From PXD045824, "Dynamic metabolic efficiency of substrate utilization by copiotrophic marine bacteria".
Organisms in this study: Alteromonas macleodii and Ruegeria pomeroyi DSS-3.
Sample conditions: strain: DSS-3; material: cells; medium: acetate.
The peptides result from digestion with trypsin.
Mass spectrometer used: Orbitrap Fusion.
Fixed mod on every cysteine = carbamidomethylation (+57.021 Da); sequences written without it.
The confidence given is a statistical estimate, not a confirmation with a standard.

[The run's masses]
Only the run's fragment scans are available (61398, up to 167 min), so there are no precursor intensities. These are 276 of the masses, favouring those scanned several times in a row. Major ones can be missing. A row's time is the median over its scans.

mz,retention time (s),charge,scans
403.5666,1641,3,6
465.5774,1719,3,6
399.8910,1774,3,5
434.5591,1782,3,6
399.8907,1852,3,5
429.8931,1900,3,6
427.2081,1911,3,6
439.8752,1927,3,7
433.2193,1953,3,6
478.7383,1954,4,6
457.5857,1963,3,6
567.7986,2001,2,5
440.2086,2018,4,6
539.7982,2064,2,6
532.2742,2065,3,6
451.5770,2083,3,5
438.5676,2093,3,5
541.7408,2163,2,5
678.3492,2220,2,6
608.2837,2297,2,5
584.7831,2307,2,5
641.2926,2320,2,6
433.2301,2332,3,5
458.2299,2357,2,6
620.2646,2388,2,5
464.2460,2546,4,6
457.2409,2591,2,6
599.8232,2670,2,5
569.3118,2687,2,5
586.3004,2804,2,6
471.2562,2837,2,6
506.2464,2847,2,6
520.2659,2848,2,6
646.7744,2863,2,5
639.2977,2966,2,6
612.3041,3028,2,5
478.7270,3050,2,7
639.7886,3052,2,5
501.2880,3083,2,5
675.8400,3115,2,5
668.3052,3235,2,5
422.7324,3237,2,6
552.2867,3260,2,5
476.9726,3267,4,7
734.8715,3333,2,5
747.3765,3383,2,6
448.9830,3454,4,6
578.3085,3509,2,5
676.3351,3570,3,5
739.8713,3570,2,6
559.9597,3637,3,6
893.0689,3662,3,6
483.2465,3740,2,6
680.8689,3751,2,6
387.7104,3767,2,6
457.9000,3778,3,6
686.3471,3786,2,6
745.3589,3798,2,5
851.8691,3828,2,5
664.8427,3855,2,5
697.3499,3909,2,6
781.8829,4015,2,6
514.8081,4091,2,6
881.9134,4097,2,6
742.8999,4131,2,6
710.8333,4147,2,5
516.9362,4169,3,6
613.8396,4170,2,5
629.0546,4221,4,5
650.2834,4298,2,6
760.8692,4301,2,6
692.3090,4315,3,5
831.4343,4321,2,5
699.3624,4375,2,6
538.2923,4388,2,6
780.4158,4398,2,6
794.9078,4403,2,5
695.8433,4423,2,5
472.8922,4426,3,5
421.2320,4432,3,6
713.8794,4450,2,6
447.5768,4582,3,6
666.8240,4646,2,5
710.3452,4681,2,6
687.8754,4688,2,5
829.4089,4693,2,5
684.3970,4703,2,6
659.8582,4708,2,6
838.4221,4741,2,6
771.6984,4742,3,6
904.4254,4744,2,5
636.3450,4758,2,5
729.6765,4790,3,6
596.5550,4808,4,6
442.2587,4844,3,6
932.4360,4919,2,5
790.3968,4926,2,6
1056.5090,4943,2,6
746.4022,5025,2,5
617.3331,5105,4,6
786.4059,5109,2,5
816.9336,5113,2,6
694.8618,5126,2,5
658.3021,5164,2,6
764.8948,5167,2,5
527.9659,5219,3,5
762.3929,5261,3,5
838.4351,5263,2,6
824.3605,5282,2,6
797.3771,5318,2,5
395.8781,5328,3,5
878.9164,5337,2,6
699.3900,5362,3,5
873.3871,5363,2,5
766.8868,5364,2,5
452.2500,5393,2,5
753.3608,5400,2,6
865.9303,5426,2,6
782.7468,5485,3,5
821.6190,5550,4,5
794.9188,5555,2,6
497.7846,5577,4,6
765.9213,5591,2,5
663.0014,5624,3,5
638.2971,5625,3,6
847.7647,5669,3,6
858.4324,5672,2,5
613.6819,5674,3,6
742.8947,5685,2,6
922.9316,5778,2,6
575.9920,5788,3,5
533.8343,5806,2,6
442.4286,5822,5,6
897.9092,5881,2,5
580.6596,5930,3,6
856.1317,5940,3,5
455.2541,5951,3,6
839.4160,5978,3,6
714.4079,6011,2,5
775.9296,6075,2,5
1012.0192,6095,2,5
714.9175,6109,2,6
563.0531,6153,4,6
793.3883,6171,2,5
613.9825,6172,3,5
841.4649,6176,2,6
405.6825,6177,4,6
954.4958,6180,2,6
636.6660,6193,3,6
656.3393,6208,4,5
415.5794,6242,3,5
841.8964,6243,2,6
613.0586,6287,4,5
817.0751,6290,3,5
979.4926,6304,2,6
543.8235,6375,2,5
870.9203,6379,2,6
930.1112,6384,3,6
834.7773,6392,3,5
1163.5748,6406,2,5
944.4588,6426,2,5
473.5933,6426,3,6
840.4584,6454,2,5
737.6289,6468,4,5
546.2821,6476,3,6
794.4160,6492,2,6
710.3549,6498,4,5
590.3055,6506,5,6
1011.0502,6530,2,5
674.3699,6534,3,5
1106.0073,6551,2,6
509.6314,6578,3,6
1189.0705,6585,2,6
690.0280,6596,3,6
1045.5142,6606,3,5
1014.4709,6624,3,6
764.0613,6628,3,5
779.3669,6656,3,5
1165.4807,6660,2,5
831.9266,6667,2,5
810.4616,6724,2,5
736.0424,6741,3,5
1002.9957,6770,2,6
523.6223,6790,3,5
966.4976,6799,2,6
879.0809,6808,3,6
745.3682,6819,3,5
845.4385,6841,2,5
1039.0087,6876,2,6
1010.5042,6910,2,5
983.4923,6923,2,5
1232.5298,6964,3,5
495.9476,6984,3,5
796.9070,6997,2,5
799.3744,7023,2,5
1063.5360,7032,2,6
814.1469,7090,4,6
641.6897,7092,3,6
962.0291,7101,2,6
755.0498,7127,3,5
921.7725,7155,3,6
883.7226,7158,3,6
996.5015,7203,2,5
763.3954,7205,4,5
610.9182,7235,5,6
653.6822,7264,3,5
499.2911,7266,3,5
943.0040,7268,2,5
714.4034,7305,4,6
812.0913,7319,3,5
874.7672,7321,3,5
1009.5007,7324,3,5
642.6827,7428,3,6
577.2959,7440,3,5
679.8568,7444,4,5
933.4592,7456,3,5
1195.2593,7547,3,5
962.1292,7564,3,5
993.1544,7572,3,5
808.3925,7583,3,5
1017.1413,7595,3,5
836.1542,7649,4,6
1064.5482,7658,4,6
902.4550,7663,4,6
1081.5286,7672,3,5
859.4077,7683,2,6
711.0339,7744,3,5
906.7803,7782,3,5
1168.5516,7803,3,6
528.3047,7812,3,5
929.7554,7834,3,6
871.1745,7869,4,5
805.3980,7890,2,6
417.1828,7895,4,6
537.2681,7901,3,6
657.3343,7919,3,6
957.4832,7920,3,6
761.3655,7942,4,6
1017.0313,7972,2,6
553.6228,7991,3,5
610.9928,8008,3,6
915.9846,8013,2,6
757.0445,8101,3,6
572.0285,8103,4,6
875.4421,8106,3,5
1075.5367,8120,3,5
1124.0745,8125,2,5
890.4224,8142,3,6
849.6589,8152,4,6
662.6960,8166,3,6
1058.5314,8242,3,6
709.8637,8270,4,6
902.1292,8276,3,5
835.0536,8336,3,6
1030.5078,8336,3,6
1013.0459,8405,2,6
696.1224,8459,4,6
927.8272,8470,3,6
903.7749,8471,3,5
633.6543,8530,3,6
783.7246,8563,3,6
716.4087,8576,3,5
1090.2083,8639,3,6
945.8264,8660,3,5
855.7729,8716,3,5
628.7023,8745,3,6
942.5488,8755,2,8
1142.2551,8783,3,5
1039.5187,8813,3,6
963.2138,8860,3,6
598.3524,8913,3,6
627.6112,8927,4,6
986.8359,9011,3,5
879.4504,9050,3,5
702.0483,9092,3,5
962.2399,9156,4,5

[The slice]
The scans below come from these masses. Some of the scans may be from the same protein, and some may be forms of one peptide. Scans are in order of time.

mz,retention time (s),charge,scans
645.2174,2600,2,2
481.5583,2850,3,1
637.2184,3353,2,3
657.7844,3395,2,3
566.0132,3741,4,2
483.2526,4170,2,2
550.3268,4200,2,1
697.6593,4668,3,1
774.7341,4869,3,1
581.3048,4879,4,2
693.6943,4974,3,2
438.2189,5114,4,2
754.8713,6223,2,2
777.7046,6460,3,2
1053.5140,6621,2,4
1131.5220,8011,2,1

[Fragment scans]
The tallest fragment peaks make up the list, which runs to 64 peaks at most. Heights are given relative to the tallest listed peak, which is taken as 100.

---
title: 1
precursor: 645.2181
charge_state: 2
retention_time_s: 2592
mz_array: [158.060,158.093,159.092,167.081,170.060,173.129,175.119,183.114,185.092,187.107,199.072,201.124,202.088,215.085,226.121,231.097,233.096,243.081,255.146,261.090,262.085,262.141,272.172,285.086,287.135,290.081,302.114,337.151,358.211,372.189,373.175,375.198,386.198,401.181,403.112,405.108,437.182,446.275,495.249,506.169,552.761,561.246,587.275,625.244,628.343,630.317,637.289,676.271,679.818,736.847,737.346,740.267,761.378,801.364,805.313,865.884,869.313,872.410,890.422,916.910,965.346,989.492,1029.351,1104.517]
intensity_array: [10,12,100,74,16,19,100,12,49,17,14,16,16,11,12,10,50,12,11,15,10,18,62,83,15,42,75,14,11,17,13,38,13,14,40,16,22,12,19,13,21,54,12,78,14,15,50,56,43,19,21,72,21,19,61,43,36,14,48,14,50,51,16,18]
Assigned peaks: 175.12 -> y1+ | 437.18 -> y3+ | 625.24 -> y5+ | 740.27 -> y6+ | 869.31 -> y7+ | 1029.35 -> y8+ | 261.09 -> b2+ | 158.09 -> y1-NH3+ | 561.25 -> y5-CH4SO+ | 676.27 -> y6-CH4SO+ | 805.31 -> y7-CH4SO+ | 965.35 -> y8-CH4SO+ | 506.17 -> y8-H2O++ | 243.08 -> b2-H2O+ | 403.11 -> b3-H2O+ | 233.10 -> a2+ | 405.11 -> int. CED
Potential peptides: {"EMCEDGMM(ox)DR": 0.85, "EMCEDGM(ox)MDR": 0.15}
The doubt is over which residue is modified.
From: Amidohydrolase family protein (SPO2808, Q5LPP0)
Probably mixed in: WDVEENKQDK, 2+, precursor 645.80. Ions: 262.14 -> y2+ | 302.11 -> b2+ | 401.18 -> b3+ | 761.38 -> y6+ | 890.42 -> y7+ | 989.49 -> y8+ | 1104.52 -> y9+

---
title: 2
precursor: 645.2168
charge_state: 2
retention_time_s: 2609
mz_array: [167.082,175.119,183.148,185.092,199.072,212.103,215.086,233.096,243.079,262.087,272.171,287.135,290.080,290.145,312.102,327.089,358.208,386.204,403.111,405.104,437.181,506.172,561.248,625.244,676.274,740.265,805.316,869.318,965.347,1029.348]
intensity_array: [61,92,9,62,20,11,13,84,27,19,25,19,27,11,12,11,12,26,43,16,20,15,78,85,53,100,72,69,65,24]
Same precursor as scan 1 and at about the same time. Shared peaks include that scan's y1+, y3+, y5+, y6+, y7+ and y8+.
Assigned peaks: 175.12 -> y1+ | 290.15 -> y2+ | 437.18 -> y3+ | 625.24 -> y5+ | 740.27 -> y6+ | 869.32 -> y7+ | 1029.35 -> y8+ | 561.25 -> y5-CH4SO+ | 676.27 -> y6-CH4SO+ | 805.32 -> y7-CH4SO+ | 965.35 -> y8-CH4SO+ | 506.17 -> y8-H2O++ | 243.08 -> b2-H2O+ | 403.11 -> b3-H2O+ | 233.10 -> a2+ | 262.09 -> int. CE-CO | 290.08 -> int. CE
Potential peptides: {"EMCEDGMM(ox)DR": 0.90, "EMCEDGM(ox)MDR": 0.10}
The doubt is over which residue is modified.
From: Amidohydrolase family protein (SPO2808, Q5LPP0)

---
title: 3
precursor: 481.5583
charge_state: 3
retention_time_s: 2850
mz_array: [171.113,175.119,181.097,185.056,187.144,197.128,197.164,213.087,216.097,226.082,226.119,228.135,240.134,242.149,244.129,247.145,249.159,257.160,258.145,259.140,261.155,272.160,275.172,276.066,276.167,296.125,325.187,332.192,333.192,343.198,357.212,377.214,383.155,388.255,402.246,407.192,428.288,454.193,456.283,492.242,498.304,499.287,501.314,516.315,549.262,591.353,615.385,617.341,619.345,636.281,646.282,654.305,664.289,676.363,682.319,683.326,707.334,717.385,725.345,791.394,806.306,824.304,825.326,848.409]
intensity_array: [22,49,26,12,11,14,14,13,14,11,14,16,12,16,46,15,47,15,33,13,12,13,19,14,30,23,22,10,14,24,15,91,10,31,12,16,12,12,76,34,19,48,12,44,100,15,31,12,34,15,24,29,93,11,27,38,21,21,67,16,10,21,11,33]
Assigned peaks: 175.12 -> y1+ | 276.17 -> y2+ | 377.21 -> y3+ | 492.24 -> y4+ | 549.26 -> y5+ | 664.29 -> y6+ | 244.13 -> b2+ | 343.20 -> b3+ | 456.28 -> b4+ | 619.35 -> b5+ | 259.14 -> y2-NH3+ | 646.28 -> y6-H2O+ | 806.31 -> y7-H2O+ | 226.12 -> b2-H2O+ | 325.19 -> b3-H2O+ | 428.29 -> a4+ | 591.35 -> a5+ | 276.07 -> int. CD
Potential peptides: {"KDVLYCDGDTTR": 0.99}
From: Isoleucine--tRNA ligase (ileS, Q5LNR7)

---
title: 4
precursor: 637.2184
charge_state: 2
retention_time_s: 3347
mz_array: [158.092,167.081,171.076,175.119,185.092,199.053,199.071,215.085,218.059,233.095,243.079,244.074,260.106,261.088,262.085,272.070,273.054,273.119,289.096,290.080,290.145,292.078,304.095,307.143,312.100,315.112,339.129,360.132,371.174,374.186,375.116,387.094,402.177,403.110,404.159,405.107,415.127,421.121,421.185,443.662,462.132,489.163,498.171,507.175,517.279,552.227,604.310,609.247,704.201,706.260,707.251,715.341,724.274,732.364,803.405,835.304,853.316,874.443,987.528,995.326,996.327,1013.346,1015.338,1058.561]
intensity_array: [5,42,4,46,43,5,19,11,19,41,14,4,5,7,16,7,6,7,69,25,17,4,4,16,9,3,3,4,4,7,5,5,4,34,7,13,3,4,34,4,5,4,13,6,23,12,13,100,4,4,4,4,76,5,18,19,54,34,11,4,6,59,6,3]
Compared with scan 2, the neutral mass is about 16.00 Da lighter. Shared peaks include scan 2's y1+ and y2+. Moved by the same mass: scan 2's y3+ to 421.19, y5+ to 609.25, y6+ to 724.27, y7+ to 853.32, y8+ to 1013.35.
Assigned peaks: 175.12 -> y1+ | 290.15 -> y2+ | 421.19 -> y3+ | 552.23 -> y4+ | 609.25 -> y5+ | 724.27 -> y6+ | 853.32 -> y7+ | 1013.35 -> y8+ | 507.18 -> y8++ | 261.09 -> b2+ | 421.12 -> b3+ | 158.09 -> y1-NH3+ | 273.12 -> y2-NH3+ | 404.16 -> y3-NH3+ | 706.26 -> y6-H2O+ | 707.25 -> y6-NH3+ | 835.30 -> y7-H2O+ | 996.33 -> y8-NH3+ | 498.17 -> y8-H2O++ | 243.08 -> b2-H2O+ | 403.11 -> b3-H2O+ | 704.20 -> b6-H2O+ | 233.10 -> a2+ | 262.09 -> int. CE-CO | 272.07 -> int. CE-H2O | 290.08 -> int. CE | 292.08 -> int. MC | 304.10 -> int. DGM | 387.09 -> int. CED-H2O | 405.11 -> int. CED | 462.13 -> int. CEDG
Potential peptides: {"EMCEDGMMDR": 0.99}
From: Amidohydrolase family protein (SPO2808, Q5LPP0)

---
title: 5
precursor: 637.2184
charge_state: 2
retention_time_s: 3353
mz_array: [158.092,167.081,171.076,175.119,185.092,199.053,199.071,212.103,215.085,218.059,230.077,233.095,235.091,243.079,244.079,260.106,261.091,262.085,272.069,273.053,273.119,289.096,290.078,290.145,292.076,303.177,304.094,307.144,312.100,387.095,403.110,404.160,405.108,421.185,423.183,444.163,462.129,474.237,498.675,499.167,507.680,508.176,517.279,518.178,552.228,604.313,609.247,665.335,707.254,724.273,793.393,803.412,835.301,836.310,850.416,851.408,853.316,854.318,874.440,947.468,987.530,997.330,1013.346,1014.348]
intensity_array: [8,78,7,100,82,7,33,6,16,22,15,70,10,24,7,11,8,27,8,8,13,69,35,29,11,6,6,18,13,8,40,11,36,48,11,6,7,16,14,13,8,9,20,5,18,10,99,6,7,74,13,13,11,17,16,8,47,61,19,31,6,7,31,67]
The same precursor as scan 4 and at about the same time. Shared peaks include that scan's y1+, y2+, y3+, y4+, y5+, y6+, y7+ and y8+.
Assigned peaks: 175.12 -> y1+ | 290.15 -> y2+ | 421.19 -> y3+ | 552.23 -> y4+ | 609.25 -> y5+ | 724.27 -> y6+ | 853.32 -> y7+ | 1013.35 -> y8+ | 261.09 -> b2+ | 158.09 -> y1-NH3+ | 273.12 -> y2-NH3+ | 404.16 -> y3-NH3+ | 707.25 -> y6-NH3+ | 835.30 -> y7-H2O+ | 243.08 -> b2-H2O+ | 403.11 -> b3-H2O+ | 233.10 -> a2+ | 262.09 -> int. CE-CO | 272.07 -> int. CE-H2O | 290.08 -> int. CE | 292.08 -> int. MC | 304.09 -> int. DGM | 387.10 -> int. CED-H2O | 405.11 -> int. CED | 462.13 -> int. CEDG
Potential peptides: {"EMCEDGMMDR": 0.99}
From: Amidohydrolase family protein (SPO2808, Q5LPP0)

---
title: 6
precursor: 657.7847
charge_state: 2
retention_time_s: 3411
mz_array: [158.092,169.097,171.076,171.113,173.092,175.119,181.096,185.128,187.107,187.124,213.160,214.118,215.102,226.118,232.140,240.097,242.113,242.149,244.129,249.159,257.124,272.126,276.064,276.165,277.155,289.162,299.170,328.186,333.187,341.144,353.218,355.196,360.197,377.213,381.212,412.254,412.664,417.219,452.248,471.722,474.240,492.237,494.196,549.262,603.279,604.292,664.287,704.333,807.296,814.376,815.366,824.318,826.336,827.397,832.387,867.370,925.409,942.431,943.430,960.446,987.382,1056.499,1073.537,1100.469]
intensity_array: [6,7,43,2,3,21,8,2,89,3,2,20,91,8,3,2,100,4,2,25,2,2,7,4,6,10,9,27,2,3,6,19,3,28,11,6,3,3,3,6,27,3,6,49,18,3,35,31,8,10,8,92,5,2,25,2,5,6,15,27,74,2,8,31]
Relative to scan 3, this peptide measures about 128.10 Da lighter. The peaks in common include that scan's y1+, y2+, y3+, y4+, y5+ and y6+. Shifted by that mass: that scan's b3+ to 215.10 (b2+ here), b4+ to 328.19 (b3+ here).
Assigned peaks: 175.12 -> y1+ | 276.17 -> y2+ | 377.21 -> y3+ | 492.24 -> y4+ | 549.26 -> y5+ | 664.29 -> y6+ | 824.32 -> y7+ | 412.66 -> y7++ | 987.38 -> y8+ | 494.20 -> y8++ | 1100.47 -> y9+ | 215.10 -> b2+ | 328.19 -> b3+ | 158.09 -> y1-NH3+ | 807.30 -> y7-NH3+ | 187.11 -> a2+ | 213.16 -> int. VL | 249.16 -> int. LY-CO | 276.06 -> int. CD | 277.16 -> int. LY
Potential peptides: {"DVLYCDGDTTR": 0.99}
From: Isoleucine--tRNA ligase (ileS, Q5LNR7)

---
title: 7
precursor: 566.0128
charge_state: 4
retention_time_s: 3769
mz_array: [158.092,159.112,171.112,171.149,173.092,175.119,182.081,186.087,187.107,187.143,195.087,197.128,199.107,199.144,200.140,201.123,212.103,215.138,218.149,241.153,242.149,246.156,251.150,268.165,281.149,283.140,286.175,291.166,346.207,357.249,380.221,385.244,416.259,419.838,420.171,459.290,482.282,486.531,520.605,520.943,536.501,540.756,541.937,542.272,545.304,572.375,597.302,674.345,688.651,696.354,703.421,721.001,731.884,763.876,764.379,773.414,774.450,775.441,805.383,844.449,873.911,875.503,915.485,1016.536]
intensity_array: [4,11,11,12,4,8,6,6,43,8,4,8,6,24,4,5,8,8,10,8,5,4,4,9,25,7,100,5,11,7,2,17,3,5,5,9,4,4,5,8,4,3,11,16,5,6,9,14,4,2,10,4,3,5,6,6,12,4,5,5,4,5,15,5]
Assigned peaks: 218.15 -> y2+ | 346.21 -> y4+ | 459.29 -> y5+ | 572.38 -> y6+ | 703.42 -> y7+ | 774.45 -> y8+ | 875.50 -> y9+ | 805.38 -> y16++ | 873.91 -> y17++ | 540.76 -> y21++++ | 199.11 -> b2+ | 200.14 -> y2-H2O+ | 201.12 -> y2-NH3+ | 171.11 -> a2+
Potential peptides: {"TPNAMHACGHDGHTAMLLGAAK": 0.90}
From: Amidohydrolase family protein (SPO2808, Q5LPP0)

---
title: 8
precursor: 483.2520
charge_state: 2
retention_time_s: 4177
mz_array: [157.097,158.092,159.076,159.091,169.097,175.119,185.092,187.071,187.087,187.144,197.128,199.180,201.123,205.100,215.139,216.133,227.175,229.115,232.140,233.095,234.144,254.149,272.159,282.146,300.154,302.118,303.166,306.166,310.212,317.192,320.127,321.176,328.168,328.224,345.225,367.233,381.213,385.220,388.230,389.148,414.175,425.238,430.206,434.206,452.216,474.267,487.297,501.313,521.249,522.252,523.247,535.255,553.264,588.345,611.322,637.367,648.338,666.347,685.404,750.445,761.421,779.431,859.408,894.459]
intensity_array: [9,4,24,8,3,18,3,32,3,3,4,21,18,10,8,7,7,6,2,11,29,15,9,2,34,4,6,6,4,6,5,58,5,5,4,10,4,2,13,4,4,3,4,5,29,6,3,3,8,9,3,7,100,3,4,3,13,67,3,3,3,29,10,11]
Assigned peaks: 234.14 -> y2+ | 321.18 -> y3+ | 452.22 -> y4+ | 553.26 -> y5+ | 666.35 -> y6+ | 779.43 -> y7+ | 894.46 -> y8+ | 187.07 -> b2+ | 300.15 -> b3+ | 216.13 -> y2-H2O+ | 303.17 -> y3-H2O+ | 434.21 -> y4-H2O+ | 535.26 -> y5-H2O+ | 648.34 -> y6-H2O+ | 761.42 -> y7-H2O+ | 381.21 -> y7-H2O++ | 282.15 -> b3-H2O+ | 159.08 -> a2+ | 272.16 -> a3+ | 187.14 -> int. LT-CO | 197.13 -> int. LT-H2O | 199.18 -> int. LL-CO | 205.10 -> int. TM-CO | 215.14 -> int. LT | 227.18 -> int. LL | 233.10 -> int. TM | 302.12 -> int. TMS-H2O | 310.21 -> int. LLT-H2O | 320.13 -> int. TMS | 328.22 -> int. LLT
Potential peptides: {"ADLLTMSSK": 0.99}
From: Protein RecA (recA, A0A850LCT9)

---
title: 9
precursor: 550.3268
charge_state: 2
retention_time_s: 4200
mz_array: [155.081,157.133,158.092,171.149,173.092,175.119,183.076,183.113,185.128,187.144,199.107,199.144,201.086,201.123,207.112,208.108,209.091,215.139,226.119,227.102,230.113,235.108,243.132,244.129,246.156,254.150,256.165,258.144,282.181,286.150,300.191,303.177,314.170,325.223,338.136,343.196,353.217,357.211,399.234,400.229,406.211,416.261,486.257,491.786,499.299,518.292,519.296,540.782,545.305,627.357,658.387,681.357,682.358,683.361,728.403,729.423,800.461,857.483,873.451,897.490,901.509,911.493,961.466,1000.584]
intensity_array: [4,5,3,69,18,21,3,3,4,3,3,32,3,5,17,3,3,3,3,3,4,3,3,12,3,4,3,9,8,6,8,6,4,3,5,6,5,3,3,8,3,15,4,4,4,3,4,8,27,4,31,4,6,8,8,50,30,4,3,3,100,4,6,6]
Assigned peaks: 175.12 -> y1+ | 303.18 -> y2+ | 416.26 -> y3+ | 545.31 -> y4+ | 658.39 -> y5+ | 729.42 -> y6+ | 800.46 -> y7+ | 901.51 -> y8+ | 1000.58 -> y9+ | 199.14 -> b2+ | 300.19 -> b3+ | 158.09 -> y1-NH3+ | 286.15 -> y2-NH3+ | 399.23 -> y3-NH3+ | 491.79 -> y9-H2O++ | 282.18 -> b3-H2O+ | 353.22 -> b4-H2O+ | 171.15 -> a2+ | 155.08 -> int. TA-H2O | 157.13 -> int. AL-CO | 173.09 -> int. TA | 183.11 -> int. VT-H2O | 185.13 -> int. AL | 201.12 -> int. VT | 215.14 -> int. LE-CO | 226.12 -> int. TAA-H2O | 243.13 -> int. LE | 244.13 -> int. TAA | 256.17 -> int. AAL | 314.17 -> int. ALE | 343.20 -> int. VTAA | 357.21 -> int. TAAL
Potential peptides: {"VVTAALEIQR": 0.99}
From: Isoleucine--tRNA ligase (ileS, Q5LNR7)
Probably mixed in: SGLLTQVPAGR, 2+, precursor 549.82. Ions: 258.14 -> b3+ | 400.23 -> y4+ | 499.30 -> y5+ | 627.36 -> y6+ | 728.40 -> y7+

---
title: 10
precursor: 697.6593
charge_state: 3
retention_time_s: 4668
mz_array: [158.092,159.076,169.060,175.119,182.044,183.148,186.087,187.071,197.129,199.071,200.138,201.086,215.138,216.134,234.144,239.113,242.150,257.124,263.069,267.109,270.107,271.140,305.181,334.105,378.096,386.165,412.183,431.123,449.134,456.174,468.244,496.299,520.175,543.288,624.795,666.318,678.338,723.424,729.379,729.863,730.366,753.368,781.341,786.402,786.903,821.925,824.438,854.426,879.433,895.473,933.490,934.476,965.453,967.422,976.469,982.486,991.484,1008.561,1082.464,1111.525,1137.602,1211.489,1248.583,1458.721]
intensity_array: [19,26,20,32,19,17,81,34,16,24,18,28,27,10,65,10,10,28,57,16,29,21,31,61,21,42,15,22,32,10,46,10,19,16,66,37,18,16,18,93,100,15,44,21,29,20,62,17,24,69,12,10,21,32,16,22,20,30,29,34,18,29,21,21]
Assigned peaks: 234.14 -> y2+ | 305.18 -> y3+ | 468.24 -> y4+ | 753.37 -> y7+ | 854.43 -> y8+ | 982.49 -> y9+ | 1111.53 -> y10+ | 1248.58 -> y11+ | 624.80 -> y11++ | 1458.72 -> y13+ | 729.86 -> y13++ | 786.40 -> y14++ | 821.93 -> y15++ | 879.43 -> y16++ | 187.07 -> b2+ | 334.11 -> b3+ | 449.13 -> b4+ | 520.18 -> b5+ | 216.13 -> y2-H2O+ | 678.34 -> y6-H2O+ | 965.45 -> y9-NH3+ | 169.06 -> b2-H2O+ | 270.11 -> b3-CH4SO+ | 431.12 -> b4-H2O+ | 456.17 -> b5-CH4SO+ | 159.08 -> a2+ | 239.11 -> int. HE-CO | 263.07 -> int. DM(ox) | 267.11 -> int. HE | 378.10 -> int. DM(ox)D | 730.37 -> y13++ iso1 | 786.90 -> y14++ iso1
Potential peptides: {"ADM(ox)DALPIHEQTGLDYASK": 0.99}
From: Amidohydrolase family protein (SPO2808, Q5LPP0)

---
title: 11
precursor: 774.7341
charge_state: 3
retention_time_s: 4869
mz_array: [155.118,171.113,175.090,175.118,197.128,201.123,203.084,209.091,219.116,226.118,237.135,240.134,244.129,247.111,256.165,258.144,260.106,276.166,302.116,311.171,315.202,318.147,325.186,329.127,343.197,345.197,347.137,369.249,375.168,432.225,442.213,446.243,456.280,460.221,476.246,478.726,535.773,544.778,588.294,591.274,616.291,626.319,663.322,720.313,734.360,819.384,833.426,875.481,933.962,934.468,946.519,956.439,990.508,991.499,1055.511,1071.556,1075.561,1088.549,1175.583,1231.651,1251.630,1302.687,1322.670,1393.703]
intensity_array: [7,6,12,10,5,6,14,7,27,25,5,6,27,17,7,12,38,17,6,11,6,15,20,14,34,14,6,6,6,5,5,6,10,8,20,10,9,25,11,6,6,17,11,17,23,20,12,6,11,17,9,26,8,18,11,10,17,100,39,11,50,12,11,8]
Assigned peaks: 175.12 -> y1+ | 276.17 -> y2+ | 476.25 -> y4+ | 591.27 -> y5+ | 720.31 -> y6+ | 819.38 -> y7+ | 956.44 -> y8+ | 478.73 -> y8++ | 1055.51 -> y9+ | 1251.63 -> y11+ | 626.32 -> y11++ | 1322.67 -> y12+ | 1393.70 -> y13+ | 933.96 -> y18++ | 990.51 -> y19++ | 244.13 -> b2+ | 343.20 -> b3+ | 456.28 -> b4+ | 1071.56 -> b11+ | 226.12 -> b2-H2O+ | 325.19 -> b3-H2O+ | 315.20 -> a3+ | 240.13 -> int. AAP | 258.14 -> int. IGS | 934.47 -> y18++ iso1
Potential peptides: {"DKVIGSSLEAAPVVHVEDAETR": 0.99}
From: Isoleucine--tRNA ligase (ileS, Q5LNR7)
Probably mixed in: AMGLSPGTVATQMQR, 2+, precursor 774.38. Ions: 203.08 -> b2+ | 260.11 -> b3+ | 460.22 -> b5+ | 663.32 -> y5+ | 734.36 -> y6+ | 833.43 -> y7+ | 991.50 -> y9+ | 1088.55 -> y10+ | 1175.58 -> y11+

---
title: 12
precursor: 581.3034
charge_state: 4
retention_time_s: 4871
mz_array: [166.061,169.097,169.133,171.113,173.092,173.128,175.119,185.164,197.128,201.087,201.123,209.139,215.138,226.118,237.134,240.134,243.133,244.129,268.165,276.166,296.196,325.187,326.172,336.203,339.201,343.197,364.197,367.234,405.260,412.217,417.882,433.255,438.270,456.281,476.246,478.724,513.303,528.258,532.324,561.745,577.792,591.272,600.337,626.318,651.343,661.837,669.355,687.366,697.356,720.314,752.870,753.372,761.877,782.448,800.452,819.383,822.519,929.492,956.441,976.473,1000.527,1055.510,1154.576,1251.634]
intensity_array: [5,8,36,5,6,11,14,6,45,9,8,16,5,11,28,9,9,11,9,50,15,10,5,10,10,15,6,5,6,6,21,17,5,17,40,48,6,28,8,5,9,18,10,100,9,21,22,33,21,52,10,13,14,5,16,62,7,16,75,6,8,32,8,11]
The same neutral mass as scan 11, at another charge and at about the same time. Shared peaks include that scan's y5+, y6+, y7+, y8+, y8++, y9+, y11+ and y11++.
Assigned peaks: 175.12 -> y1+ | 276.17 -> y2+ | 476.25 -> y4+ | 591.27 -> y5+ | 720.31 -> y6+ | 819.38 -> y7+ | 956.44 -> y8+ | 478.72 -> y8++ | 1055.51 -> y9+ | 528.26 -> y9++ | 1154.58 -> y10+ | 577.79 -> y10++ | 1251.63 -> y11+ | 626.32 -> y11++ | 417.88 -> y11+++ | 661.84 -> y12++ | 697.36 -> y13++ | 761.88 -> y14++ | 244.13 -> b2+ | 343.20 -> b3+ | 456.28 -> b4+ | 513.30 -> b5+ | 600.34 -> b6+ | 687.37 -> b7+ | 800.45 -> b8+ | 929.49 -> b9+ | 1000.53 -> b10+ | 752.87 -> y14-H2O++ | 226.12 -> b2-H2O+ | 325.19 -> b3-H2O+ | 326.17 -> b3-NH3+ | 438.27 -> b4-H2O+ | 669.36 -> b7-H2O+ | 169.10 -> int. AP | 169.13 -> int. PV-CO | 171.11 -> int. IG | 173.09 -> int. EA-CO | 173.13 -> int. SL-CO | 197.13 -> int. PV | 201.09 -> int. EA | 201.12 -> int. SL | 209.14 -> int. VH-CO | 215.14 -> int. LE-CO | 237.13 -> int. VH | 240.13 -> int. AAP | 243.13 -> int. LE | 268.17 -> int. APV | 296.20 -> int. PVV | 336.20 -> int. VVH | 339.20 -> int. AAPV | 367.23 -> int. APVV | 433.26 -> int. PVVH | 532.32 -> int. PVVHV | 753.37 -> y14-H2O++ iso1
Potential peptides: {"DKVIGSSLEAAPVVHVEDAETR": 0.99}
From: Isoleucine--tRNA ligase (ileS, Q5LNR7)

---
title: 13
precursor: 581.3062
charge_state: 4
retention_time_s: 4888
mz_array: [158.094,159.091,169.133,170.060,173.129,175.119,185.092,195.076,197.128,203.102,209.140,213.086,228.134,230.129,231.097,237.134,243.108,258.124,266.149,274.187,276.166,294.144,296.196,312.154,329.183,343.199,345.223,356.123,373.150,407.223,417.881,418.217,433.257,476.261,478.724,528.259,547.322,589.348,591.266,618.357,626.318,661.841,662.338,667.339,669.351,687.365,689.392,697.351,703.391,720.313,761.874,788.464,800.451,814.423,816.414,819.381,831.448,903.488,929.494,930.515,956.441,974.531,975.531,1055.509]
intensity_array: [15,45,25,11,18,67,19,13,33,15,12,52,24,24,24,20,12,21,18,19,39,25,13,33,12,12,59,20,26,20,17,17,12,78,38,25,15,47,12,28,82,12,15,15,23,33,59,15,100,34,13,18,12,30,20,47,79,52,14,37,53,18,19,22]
The same precursor as scan 12 and at about the same time. Shared peaks include scan 12's y8++, y9+, y9++, y11++, y11+++, y12++, y13++ and y14++.
Assigned peaks: 175.12 -> y1+ | 276.17 -> y2+ | 591.27 -> y5+ | 720.31 -> y6+ | 819.38 -> y7+ | 956.44 -> y8+ | 478.72 -> y8++ | 1055.51 -> y9+ | 528.26 -> y9++ | 626.32 -> y11++ | 417.88 -> y11+++ | 661.84 -> y12++ | 697.35 -> y13++ | 761.87 -> y14++ | 343.20 -> b3+ | 687.37 -> b7+ | 800.45 -> b8+ | 929.49 -> b9+ | 158.09 -> y1-NH3+ | 669.35 -> b7-H2O+ | 296.20 -> int. PVV | 433.26 -> int. PVVH | 418.22 -> y11+++ iso1 | 662.34 -> y12++ iso1
Potential peptides: {"DKVIGSSLEAAPVVHVEDAETR": 0.99}
From: Isoleucine--tRNA ligase (ileS, Q5LNR7)
Probably mixed in: WADVAATISAR, 2+, precursor 580.81. Ions: 258.12 -> b2+ | 373.15 -> b3+ | 547.32 -> y5+ | 618.36 -> y6+ | 689.39 -> y7+ | 788.46 -> y8+ | 903.49 -> y9+ | 974.53 -> y10+

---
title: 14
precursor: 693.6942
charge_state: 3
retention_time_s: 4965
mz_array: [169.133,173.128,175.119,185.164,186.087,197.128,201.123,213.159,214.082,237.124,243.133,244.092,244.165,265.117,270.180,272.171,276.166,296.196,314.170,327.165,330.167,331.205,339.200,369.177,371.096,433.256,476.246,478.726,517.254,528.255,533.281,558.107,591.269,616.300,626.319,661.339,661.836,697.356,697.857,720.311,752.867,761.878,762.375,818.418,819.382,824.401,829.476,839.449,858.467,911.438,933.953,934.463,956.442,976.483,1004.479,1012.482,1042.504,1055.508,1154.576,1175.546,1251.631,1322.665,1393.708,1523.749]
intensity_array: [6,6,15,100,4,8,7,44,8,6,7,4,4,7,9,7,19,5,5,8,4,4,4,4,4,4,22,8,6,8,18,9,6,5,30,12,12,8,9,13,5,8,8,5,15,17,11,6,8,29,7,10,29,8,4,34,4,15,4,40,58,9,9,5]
Against scan 11, this peptide measures about 243.12 Da lighter. The peaks in common include that scan's y8+, y8++, y9+, y11+, y11++, y12+, y13+ and y18++. Moved by the same mass: that scan's b4+ to 213.16 (b2+ here).
Assigned peaks: 175.12 -> y1+ | 276.17 -> y2+ | 476.25 -> y4+ | 591.27 -> y5+ | 720.31 -> y6+ | 819.38 -> y7+ | 956.44 -> y8+ | 478.73 -> y8++ | 1055.51 -> y9+ | 528.26 -> y9++ | 1154.58 -> y10+ | 1251.63 -> y11+ | 626.32 -> y11++ | 1322.67 -> y12+ | 661.84 -> y12++ | 1393.71 -> y13+ | 697.36 -> y13++ | 761.88 -> y14++ | 818.42 -> y15++ | 933.95 -> y18++ | 213.16 -> b2+ | 270.18 -> b3+ | 752.87 -> y14-H2O++ | 339.20 -> b4-H2O+ | 185.16 -> a2+ | 169.13 -> int. PV-CO | 173.13 -> int. SL-CO | 197.13 -> int. PV | 201.12 -> int. SL | 243.13 -> int. LE | 296.20 -> int. PVV | 314.17 -> int. LEA | 330.17 -> int. SLE | 369.18 -> int. EAAP | 433.26 -> int. PVVH | 697.86 -> y13++ iso1 | 762.38 -> y14++ iso1 | 934.46 -> y18++ iso1
Potential peptides: {"VIGSSLEAAPVVHVEDAETR": 0.99}
From: Isoleucine--tRNA ligase (ileS, Q5LNR7)
Probably mixed in: VLYTSYQGGFPR, 2+, precursor 694.35. Ions: 272.17 -> y2+ | 533.28 -> y5+ | 661.34 -> y6+ | 824.40 -> y7+ | 911.44 -> y8+ | 1012.48 -> y9+ | 1175.55 -> y10+

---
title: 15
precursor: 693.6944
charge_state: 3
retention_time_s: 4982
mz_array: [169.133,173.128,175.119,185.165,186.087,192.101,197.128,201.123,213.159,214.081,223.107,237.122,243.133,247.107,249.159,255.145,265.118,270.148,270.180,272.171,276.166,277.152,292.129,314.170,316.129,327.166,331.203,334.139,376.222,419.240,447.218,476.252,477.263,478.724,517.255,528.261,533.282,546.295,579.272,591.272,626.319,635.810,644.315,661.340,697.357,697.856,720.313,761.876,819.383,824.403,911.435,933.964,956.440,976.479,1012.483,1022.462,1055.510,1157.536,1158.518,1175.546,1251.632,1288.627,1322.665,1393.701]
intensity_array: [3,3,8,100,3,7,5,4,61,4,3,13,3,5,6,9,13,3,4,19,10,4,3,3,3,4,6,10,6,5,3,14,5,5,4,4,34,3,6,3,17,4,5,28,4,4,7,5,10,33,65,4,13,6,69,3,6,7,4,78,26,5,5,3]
Same precursor as scan 14 and at about the same time. The peaks in common include scan 14's y9++, y11+, y11++, y12+, y13+, y13++, y14++ and y18++.
Assigned peaks: 175.12 -> y1+ | 276.17 -> y2+ | 591.27 -> y5+ | 720.31 -> y6+ | 819.38 -> y7+ | 956.44 -> y8+ | 478.72 -> y8++ | 1055.51 -> y9+ | 528.26 -> y9++ | 1251.63 -> y11+ | 626.32 -> y11++ | 1322.67 -> y12+ | 1393.70 -> y13+ | 697.36 -> y13++ | 761.88 -> y14++ | 933.96 -> y18++ | 213.16 -> b2+ | 270.18 -> b3+ | 185.17 -> a2+ | 314.17 -> int. LEA | 697.86 -> y13++ iso1
Potential peptides: {"VIGSSLEAAPVVHVEDAETR": 0.99}
From: Isoleucine--tRNA ligase (ileS, Q5LNR7)
Probably mixed in: VLYTSYQGGFPR, 2+, precursor 694.35. Ions: 272.17 -> y2+ | 376.22 -> b3+ | 419.24 -> y3+ | 533.28 -> y5+ | 661.34 -> y6+ | 824.40 -> y7+ | 911.44 -> y8+ | 1012.48 -> y9+ | 1175.55 -> y10+ | 1288.63 -> y11+

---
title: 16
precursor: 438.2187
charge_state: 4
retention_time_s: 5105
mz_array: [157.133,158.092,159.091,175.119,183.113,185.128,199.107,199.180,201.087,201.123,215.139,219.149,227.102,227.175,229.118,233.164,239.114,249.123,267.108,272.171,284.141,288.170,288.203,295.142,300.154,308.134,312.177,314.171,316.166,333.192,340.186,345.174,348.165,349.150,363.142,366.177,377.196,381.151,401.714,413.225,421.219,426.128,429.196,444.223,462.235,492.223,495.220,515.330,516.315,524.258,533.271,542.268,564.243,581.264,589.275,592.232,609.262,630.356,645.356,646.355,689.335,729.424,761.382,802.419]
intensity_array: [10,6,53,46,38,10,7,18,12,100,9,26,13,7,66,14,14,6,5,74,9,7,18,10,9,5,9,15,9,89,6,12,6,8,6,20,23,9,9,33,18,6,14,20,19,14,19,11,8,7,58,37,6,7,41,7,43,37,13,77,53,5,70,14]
Assigned peaks: 175.12 -> y1+ | 312.18 -> y2+ | 413.23 -> y3+ | 542.27 -> y4+ | 689.34 -> y5+ | 345.17 -> y5++ | 802.42 -> y6+ | 401.71 -> y6++ | 462.24 -> y11+++ | 761.38 -> y12++ | 229.12 -> b2+ | 366.18 -> b3+ | 495.22 -> b4+ | 609.26 -> b5+ | 158.09 -> y1-NH3+ | 524.26 -> y4-H2O+ | 348.17 -> b3-H2O+ | 592.23 -> b5-NH3+ | 201.12 -> a2+ | 581.26 -> a5+ | 340.19 -> int. PEI | 363.14 -> int. HEN-H2O | 381.15 -> int. HEN
Potential peptides: {"DIHENPEILFETHR": 0.99}
From: Amidohydrolase family protein (SPO2808, Q5LPP0)

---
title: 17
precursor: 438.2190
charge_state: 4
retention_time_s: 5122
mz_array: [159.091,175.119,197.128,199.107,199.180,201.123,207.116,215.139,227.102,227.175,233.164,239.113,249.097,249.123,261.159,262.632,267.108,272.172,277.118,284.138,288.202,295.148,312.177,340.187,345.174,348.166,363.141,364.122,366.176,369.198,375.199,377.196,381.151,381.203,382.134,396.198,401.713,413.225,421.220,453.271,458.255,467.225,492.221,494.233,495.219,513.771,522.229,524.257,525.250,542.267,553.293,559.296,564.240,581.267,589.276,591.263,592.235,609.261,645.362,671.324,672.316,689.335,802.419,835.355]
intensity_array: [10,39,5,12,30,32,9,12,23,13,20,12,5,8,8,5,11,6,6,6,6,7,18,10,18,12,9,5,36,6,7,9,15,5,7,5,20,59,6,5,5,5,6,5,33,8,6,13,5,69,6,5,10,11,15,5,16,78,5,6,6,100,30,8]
The same precursor as scan 16 and at about the same time. The peaks in common include scan 16's y1+, y2+, y3+, y4+, y5+, y5++, y6+ and y6++.
Assigned peaks: 175.12 -> y1+ | 312.18 -> y2+ | 413.23 -> y3+ | 207.12 -> y3++ | 542.27 -> y4+ | 689.34 -> y5+ | 345.17 -> y5++ | 802.42 -> y6+ | 401.71 -> y6++ | 458.26 -> y7++ | 381.20 -> y9+++ | 366.18 -> b3+ | 495.22 -> b4+ | 609.26 -> b5+ | 835.36 -> b7+ | 295.15 -> y2-NH3+ | 396.20 -> y3-NH3+ | 524.26 -> y4-H2O+ | 262.63 -> y4-H2O++ | 671.32 -> y5-H2O+ | 513.77 -> y8-H2O++ | 348.17 -> b3-H2O+ | 592.24 -> b5-NH3+ | 201.12 -> a2+ | 467.23 -> a4+ | 581.27 -> a5+ | 199.11 -> int. PE-CO | 199.18 -> int. IL-CO | 227.10 -> int. PE | 227.18 -> int. IL | 233.16 -> int. LF-CO | 239.11 -> int. TH | 249.10 -> int. HE-H2O | 249.12 -> int. FE-CO | 261.16 -> int. LF | 267.11 -> int. HE | 277.12 -> int. FE | 340.19 -> int. PEI | 363.14 -> int. HEN-H2O | 381.15 -> int. HEN | 453.27 -> int. PEIL | 494.23 -> int. IHEN
Potential peptides: {"DIHENPEILFETHR": 0.99}
From: Amidohydrolase family protein (SPO2808, Q5LPP0)

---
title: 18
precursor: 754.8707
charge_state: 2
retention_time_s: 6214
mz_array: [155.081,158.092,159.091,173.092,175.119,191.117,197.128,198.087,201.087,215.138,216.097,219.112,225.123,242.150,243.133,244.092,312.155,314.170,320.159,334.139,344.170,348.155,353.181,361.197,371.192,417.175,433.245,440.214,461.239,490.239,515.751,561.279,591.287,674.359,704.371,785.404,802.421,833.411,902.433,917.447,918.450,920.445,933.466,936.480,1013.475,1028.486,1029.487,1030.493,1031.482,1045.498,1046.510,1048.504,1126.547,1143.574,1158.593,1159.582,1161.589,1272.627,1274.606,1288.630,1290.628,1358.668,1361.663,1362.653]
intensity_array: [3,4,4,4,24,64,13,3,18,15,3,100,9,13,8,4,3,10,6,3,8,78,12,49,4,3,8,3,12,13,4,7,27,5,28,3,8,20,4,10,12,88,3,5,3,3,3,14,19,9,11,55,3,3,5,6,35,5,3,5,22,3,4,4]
Assigned peaks: 175.12 -> y1+ | 361.20 -> y2+ | 490.24 -> y3+ | 591.29 -> y4+ | 704.37 -> y5+ | 833.41 -> y6+ | 920.45 -> y7+ | 1048.50 -> y8+ | 1161.59 -> y9+ | 1290.63 -> y10+ | 1361.66 -> y11+ | 219.11 -> b2+ | 348.16 -> b3+ | 461.24 -> b4+ | 918.45 -> b8+ | 158.09 -> y1-NH3+ | 344.17 -> y2-NH3+ | 902.43 -> y7-H2O+ | 1030.49 -> y8-H2O+ | 1031.48 -> y8-NH3+ | 515.75 -> y8-H2O++ | 1143.57 -> y9-H2O+ | 1272.63 -> y10-H2O+ | 191.12 -> a2+ | 320.16 -> a3+ | 433.25 -> a4+ | 173.09 -> int. AE-CO | 197.13 -> int. IT-H2O | 198.09 -> int. QS-H2O | 201.09 -> int. AE | 215.14 -> int. IT | 216.10 -> int. QS | 225.12 -> int. EL-H2O | 242.15 -> int. LQ | 243.13 -> int. EL | 314.17 -> int. AEL | 353.18 -> int. ELQ-H2O | 371.19 -> int. ELQ | 417.18 -> int. TEW | 159.09 -> imm. W
Potential peptides: {"FAELQSEITEWR": 0.99}
From: Amidohydrolase family protein (SPO2808, Q5LPP0)

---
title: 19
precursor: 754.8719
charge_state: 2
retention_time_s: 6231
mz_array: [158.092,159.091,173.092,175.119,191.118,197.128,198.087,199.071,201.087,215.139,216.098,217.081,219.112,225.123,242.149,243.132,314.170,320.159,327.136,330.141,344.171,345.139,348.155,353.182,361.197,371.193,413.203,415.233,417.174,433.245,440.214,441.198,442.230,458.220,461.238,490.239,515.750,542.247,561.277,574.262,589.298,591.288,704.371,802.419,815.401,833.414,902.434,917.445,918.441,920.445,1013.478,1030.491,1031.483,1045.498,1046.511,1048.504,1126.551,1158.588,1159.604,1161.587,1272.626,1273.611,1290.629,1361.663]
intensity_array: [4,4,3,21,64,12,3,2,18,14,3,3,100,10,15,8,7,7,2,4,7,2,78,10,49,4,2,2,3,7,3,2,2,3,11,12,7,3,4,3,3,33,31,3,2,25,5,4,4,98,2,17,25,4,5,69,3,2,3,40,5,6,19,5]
Same precursor as scan 18 and at about the same time. Recurring here: scan 18's y4+, y5+, y6+, y7+, y8+, y9+, y10+ and y11+.
Assigned peaks: 175.12 -> y1+ | 361.20 -> y2+ | 490.24 -> y3+ | 591.29 -> y4+ | 704.37 -> y5+ | 833.41 -> y6+ | 920.45 -> y7+ | 1048.50 -> y8+ | 1161.59 -> y9+ | 1290.63 -> y10+ | 1361.66 -> y11+ | 219.11 -> b2+ | 348.16 -> b3+ | 461.24 -> b4+ | 589.30 -> b5+ | 158.09 -> y1-NH3+ | 344.17 -> y2-NH3+ | 574.26 -> y4-NH3+ | 815.40 -> y6-H2O+ | 902.43 -> y7-H2O+ | 1030.49 -> y8-H2O+ | 1031.48 -> y8-NH3+ | 515.75 -> y8-H2O++ | 1272.63 -> y10-H2O+ | 1273.61 -> y10-NH3+ | 330.14 -> b3-H2O+ | 191.12 -> a2+ | 320.16 -> a3+ | 433.25 -> a4+ | 173.09 -> int. AE-CO | 197.13 -> int. IT-H2O | 198.09 -> int. QS-H2O | 199.07 -> int. SE-H2O | 201.09 -> int. AE | 215.14 -> int. IT | 216.10 -> int. QS | 217.08 -> int. SE | 225.12 -> int. EL-H2O | 242.15 -> int. LQ | 243.13 -> int. EL | 314.17 -> int. AEL | 345.14 -> int. QSE | 353.18 -> int. ELQ-H2O | 371.19 -> int. ELQ | 417.17 -> int. TEW | 442.23 -> int. AELQ | 458.22 -> int. ELQS | 159.09 -> imm. W
Potential peptides: {"FAELQSEITEWR": 0.99}
From: Amidohydrolase family protein (SPO2808, Q5LPP0)

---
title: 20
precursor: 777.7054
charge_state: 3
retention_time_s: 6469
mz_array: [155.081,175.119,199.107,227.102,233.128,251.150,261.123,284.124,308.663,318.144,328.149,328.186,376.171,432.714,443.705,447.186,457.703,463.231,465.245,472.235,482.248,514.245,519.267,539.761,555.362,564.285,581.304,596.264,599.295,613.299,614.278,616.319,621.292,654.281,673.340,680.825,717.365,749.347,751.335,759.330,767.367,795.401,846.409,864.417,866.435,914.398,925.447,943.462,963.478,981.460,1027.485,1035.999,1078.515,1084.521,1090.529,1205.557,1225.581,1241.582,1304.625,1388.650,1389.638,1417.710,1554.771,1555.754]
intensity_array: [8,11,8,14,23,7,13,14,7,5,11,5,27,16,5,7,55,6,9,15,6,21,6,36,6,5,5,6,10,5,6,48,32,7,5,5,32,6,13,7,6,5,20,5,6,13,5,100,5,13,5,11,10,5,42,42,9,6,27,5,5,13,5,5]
Assigned peaks: 175.12 -> y1+ | 519.27 -> y4+ | 616.32 -> y5+ | 308.66 -> y5++ | 717.37 -> y6+ | 846.41 -> y7+ | 943.46 -> y8+ | 472.24 -> y8++ | 1090.53 -> y9+ | 1205.56 -> y10+ | 1304.63 -> y11+ | 1417.71 -> y12+ | 1554.77 -> y13+ | 1036.00 -> y19++ | 1084.52 -> y20++ | 261.12 -> b2+ | 318.14 -> b3+ | 447.19 -> b4+ | 914.40 -> b9+ | 457.70 -> b9++ | 1027.49 -> b10+ | 514.25 -> b10++ | 1241.58 -> b12+ | 621.29 -> b12++ | 1388.65 -> b13+ | 599.30 -> y5-NH3+ | 925.45 -> y8-H2O+ | 463.23 -> y8-H2O++ | 759.33 -> b8-H2O+ | 233.13 -> a2+ | 155.08 -> int. PG | 199.11 -> int. TP | 227.10 -> int. PE | 251.15 -> int. HL | 284.12 -> int. PGE | 328.15 -> int. PET | 328.19 -> int. LVD | 465.25 -> int. HLVD
Potential peptides: {"YPGEGSSVHLVDFPETPASWR": 0.99}
From: Isoleucine--tRNA ligase (ileS, Q5LNR7)

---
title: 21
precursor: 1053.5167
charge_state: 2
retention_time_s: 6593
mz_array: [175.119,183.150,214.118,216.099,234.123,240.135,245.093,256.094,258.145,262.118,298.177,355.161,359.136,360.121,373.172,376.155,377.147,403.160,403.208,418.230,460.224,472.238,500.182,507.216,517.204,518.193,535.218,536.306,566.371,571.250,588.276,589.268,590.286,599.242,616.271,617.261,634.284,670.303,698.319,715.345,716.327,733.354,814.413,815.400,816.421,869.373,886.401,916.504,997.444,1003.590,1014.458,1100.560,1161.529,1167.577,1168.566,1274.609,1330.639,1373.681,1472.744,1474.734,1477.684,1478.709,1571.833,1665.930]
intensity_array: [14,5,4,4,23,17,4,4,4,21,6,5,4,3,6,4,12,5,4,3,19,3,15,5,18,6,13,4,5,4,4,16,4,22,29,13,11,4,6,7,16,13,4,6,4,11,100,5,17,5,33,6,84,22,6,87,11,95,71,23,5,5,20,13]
Assigned peaks: 175.12 -> y1+ | 403.21 -> y5+ | 460.22 -> y6+ | 589.27 -> y7+ | 886.40 -> y10+ | 1014.46 -> y11+ | 1161.53 -> y12+ | 1274.61 -> y13+ | 1373.68 -> y14+ | 1472.74 -> y15+ | 1571.83 -> y16+ | 262.12 -> b2+ | 377.15 -> b3+ | 535.22 -> b5+ | 634.28 -> b6+ | 733.35 -> b7+ | 571.25 -> y7-H2O+ | 869.37 -> y10-NH3+ | 997.44 -> y11-NH3+ | 245.09 -> b2-NH3+ | 359.14 -> b3-H2O+ | 360.12 -> b3-NH3+ | 517.20 -> b5-H2O+ | 518.19 -> b5-NH3+ | 616.27 -> b6-H2O+ | 617.26 -> b6-NH3+ | 715.35 -> b7-H2O+ | 716.33 -> b7-NH3+ | 814.41 -> b8-H2O+ | 815.40 -> b8-NH3+ | 234.12 -> a2+ | 507.22 -> a5+ | 240.14 -> int. GTV-H2O | 258.15 -> int. GTV | 373.17 -> int. DGTV
Potential peptides: {"NFDGTVVVIFQPAEEGGGGGR": 0.99}
From: Amidohydrolase family protein (SPO2808, Q5LPP0)

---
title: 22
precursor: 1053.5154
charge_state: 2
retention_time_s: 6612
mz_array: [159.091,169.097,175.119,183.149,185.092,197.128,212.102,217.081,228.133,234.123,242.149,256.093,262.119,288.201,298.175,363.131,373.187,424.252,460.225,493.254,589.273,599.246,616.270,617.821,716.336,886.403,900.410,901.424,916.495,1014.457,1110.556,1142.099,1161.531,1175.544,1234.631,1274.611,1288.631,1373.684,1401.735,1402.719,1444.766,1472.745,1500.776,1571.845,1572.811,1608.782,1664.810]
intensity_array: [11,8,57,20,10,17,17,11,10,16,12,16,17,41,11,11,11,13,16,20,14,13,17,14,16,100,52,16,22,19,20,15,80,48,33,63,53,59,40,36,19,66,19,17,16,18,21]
Same precursor as scan 21 and at about the same time. Recurring here: scan 21's y7+, y10+, y11+, y12+, y13+, y14+, y15+ and y16+.
Assigned peaks: 175.12 -> y1+ | 460.23 -> y6+ | 589.27 -> y7+ | 886.40 -> y10+ | 1014.46 -> y11+ | 1161.53 -> y12+ | 1274.61 -> y13+ | 1373.68 -> y14+ | 1472.75 -> y15+ | 1571.85 -> y16+ | 262.12 -> b2+ | 616.27 -> b6-H2O+ | 716.34 -> b7-NH3+ | 234.12 -> a2+ | 169.10 -> int. PA | 373.19 -> int. FQP
Potential peptides: {"NFDGTVVVIFQPAEEGGGGGR": 0.99}
From: Amidohydrolase family protein (SPO2808, Q5LPP0)

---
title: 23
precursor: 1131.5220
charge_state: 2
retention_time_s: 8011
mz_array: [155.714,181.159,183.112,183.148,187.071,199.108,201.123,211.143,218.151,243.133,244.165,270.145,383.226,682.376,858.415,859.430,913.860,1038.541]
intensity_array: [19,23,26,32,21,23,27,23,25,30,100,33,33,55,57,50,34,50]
Assigned peaks: 218.15 -> y2+ | 199.11 -> b2+ | 201.12 -> y2-NH3+
Potential peptides: {"TPNAMHACGHDGHTAMLLGAAK selected as M+1": 0.45}
From: Amidohydrolase family protein (SPO2808, Q5LPP0), if the peptide is right

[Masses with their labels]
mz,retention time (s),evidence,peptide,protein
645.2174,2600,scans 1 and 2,EMCEDGMM(ox)DR (site uncertain),Amidohydrolase family protein (Q5LPP0)
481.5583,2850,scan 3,KDVLYCDGDTTR,ileS
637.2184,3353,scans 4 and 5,EMCEDGMMDR,Amidohydrolase family protein (Q5LPP0)
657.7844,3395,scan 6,DVLYCDGDTTR,ileS
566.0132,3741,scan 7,TPNAMHACGHDGHTAMLLGAAK,Amidohydrolase family protein (Q5LPP0)
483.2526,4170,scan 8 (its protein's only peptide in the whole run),ADLLTMSSK,recA (rests on one peptide)
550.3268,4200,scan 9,VVTAALEIQR,ileS
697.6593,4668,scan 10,ADM(ox)DALPIHEQTGLDYASK,Amidohydrolase family protein (Q5LPP0)
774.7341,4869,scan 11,DKVIGSSLEAAPVVHVEDAETR,ileS
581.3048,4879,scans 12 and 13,DKVIGSSLEAAPVVHVEDAETR,ileS
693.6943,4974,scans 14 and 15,VIGSSLEAAPVVHVEDAETR,ileS
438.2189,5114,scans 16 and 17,DIHENPEILFETHR,Amidohydrolase family protein (Q5LPP0)
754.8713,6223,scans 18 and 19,FAELQSEITEWR,Amidohydrolase family protein (Q5LPP0)
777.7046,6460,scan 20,YPGEGSSVHLVDFPETPASWR,ileS
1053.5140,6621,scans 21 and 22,NFDGTVVVIFQPAEEGGGGGR,Amidohydrolase family protein (Q5LPP0)
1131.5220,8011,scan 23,TPNAMHACGHDGHTAMLLGAAK selected as M+1 (only a guess),"Amidohydrolase family protein (Q5LPP0), if the peptide is right"

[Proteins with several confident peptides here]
- Scans 1, 2, 4, 5, 7, 10, 16, 17, 18, 19, 21 and 22: 6 peptides of Amidohydrolase family protein (SPO2808, Q5LPP0). These scans cover residues 7-18, 20-33, 78-118 and 125-155 of its 387 residues. Scan 23 may belong here too.
- Scans 3, 6, 9, 11, 12, 13, 14, 15 and 20: 6 peptides of Isoleucine--tRNA ligase (ileS, Q5LNR7). These scans cover residues 779-790, 825-845, 862-871 and 873-894 of its 970 residues.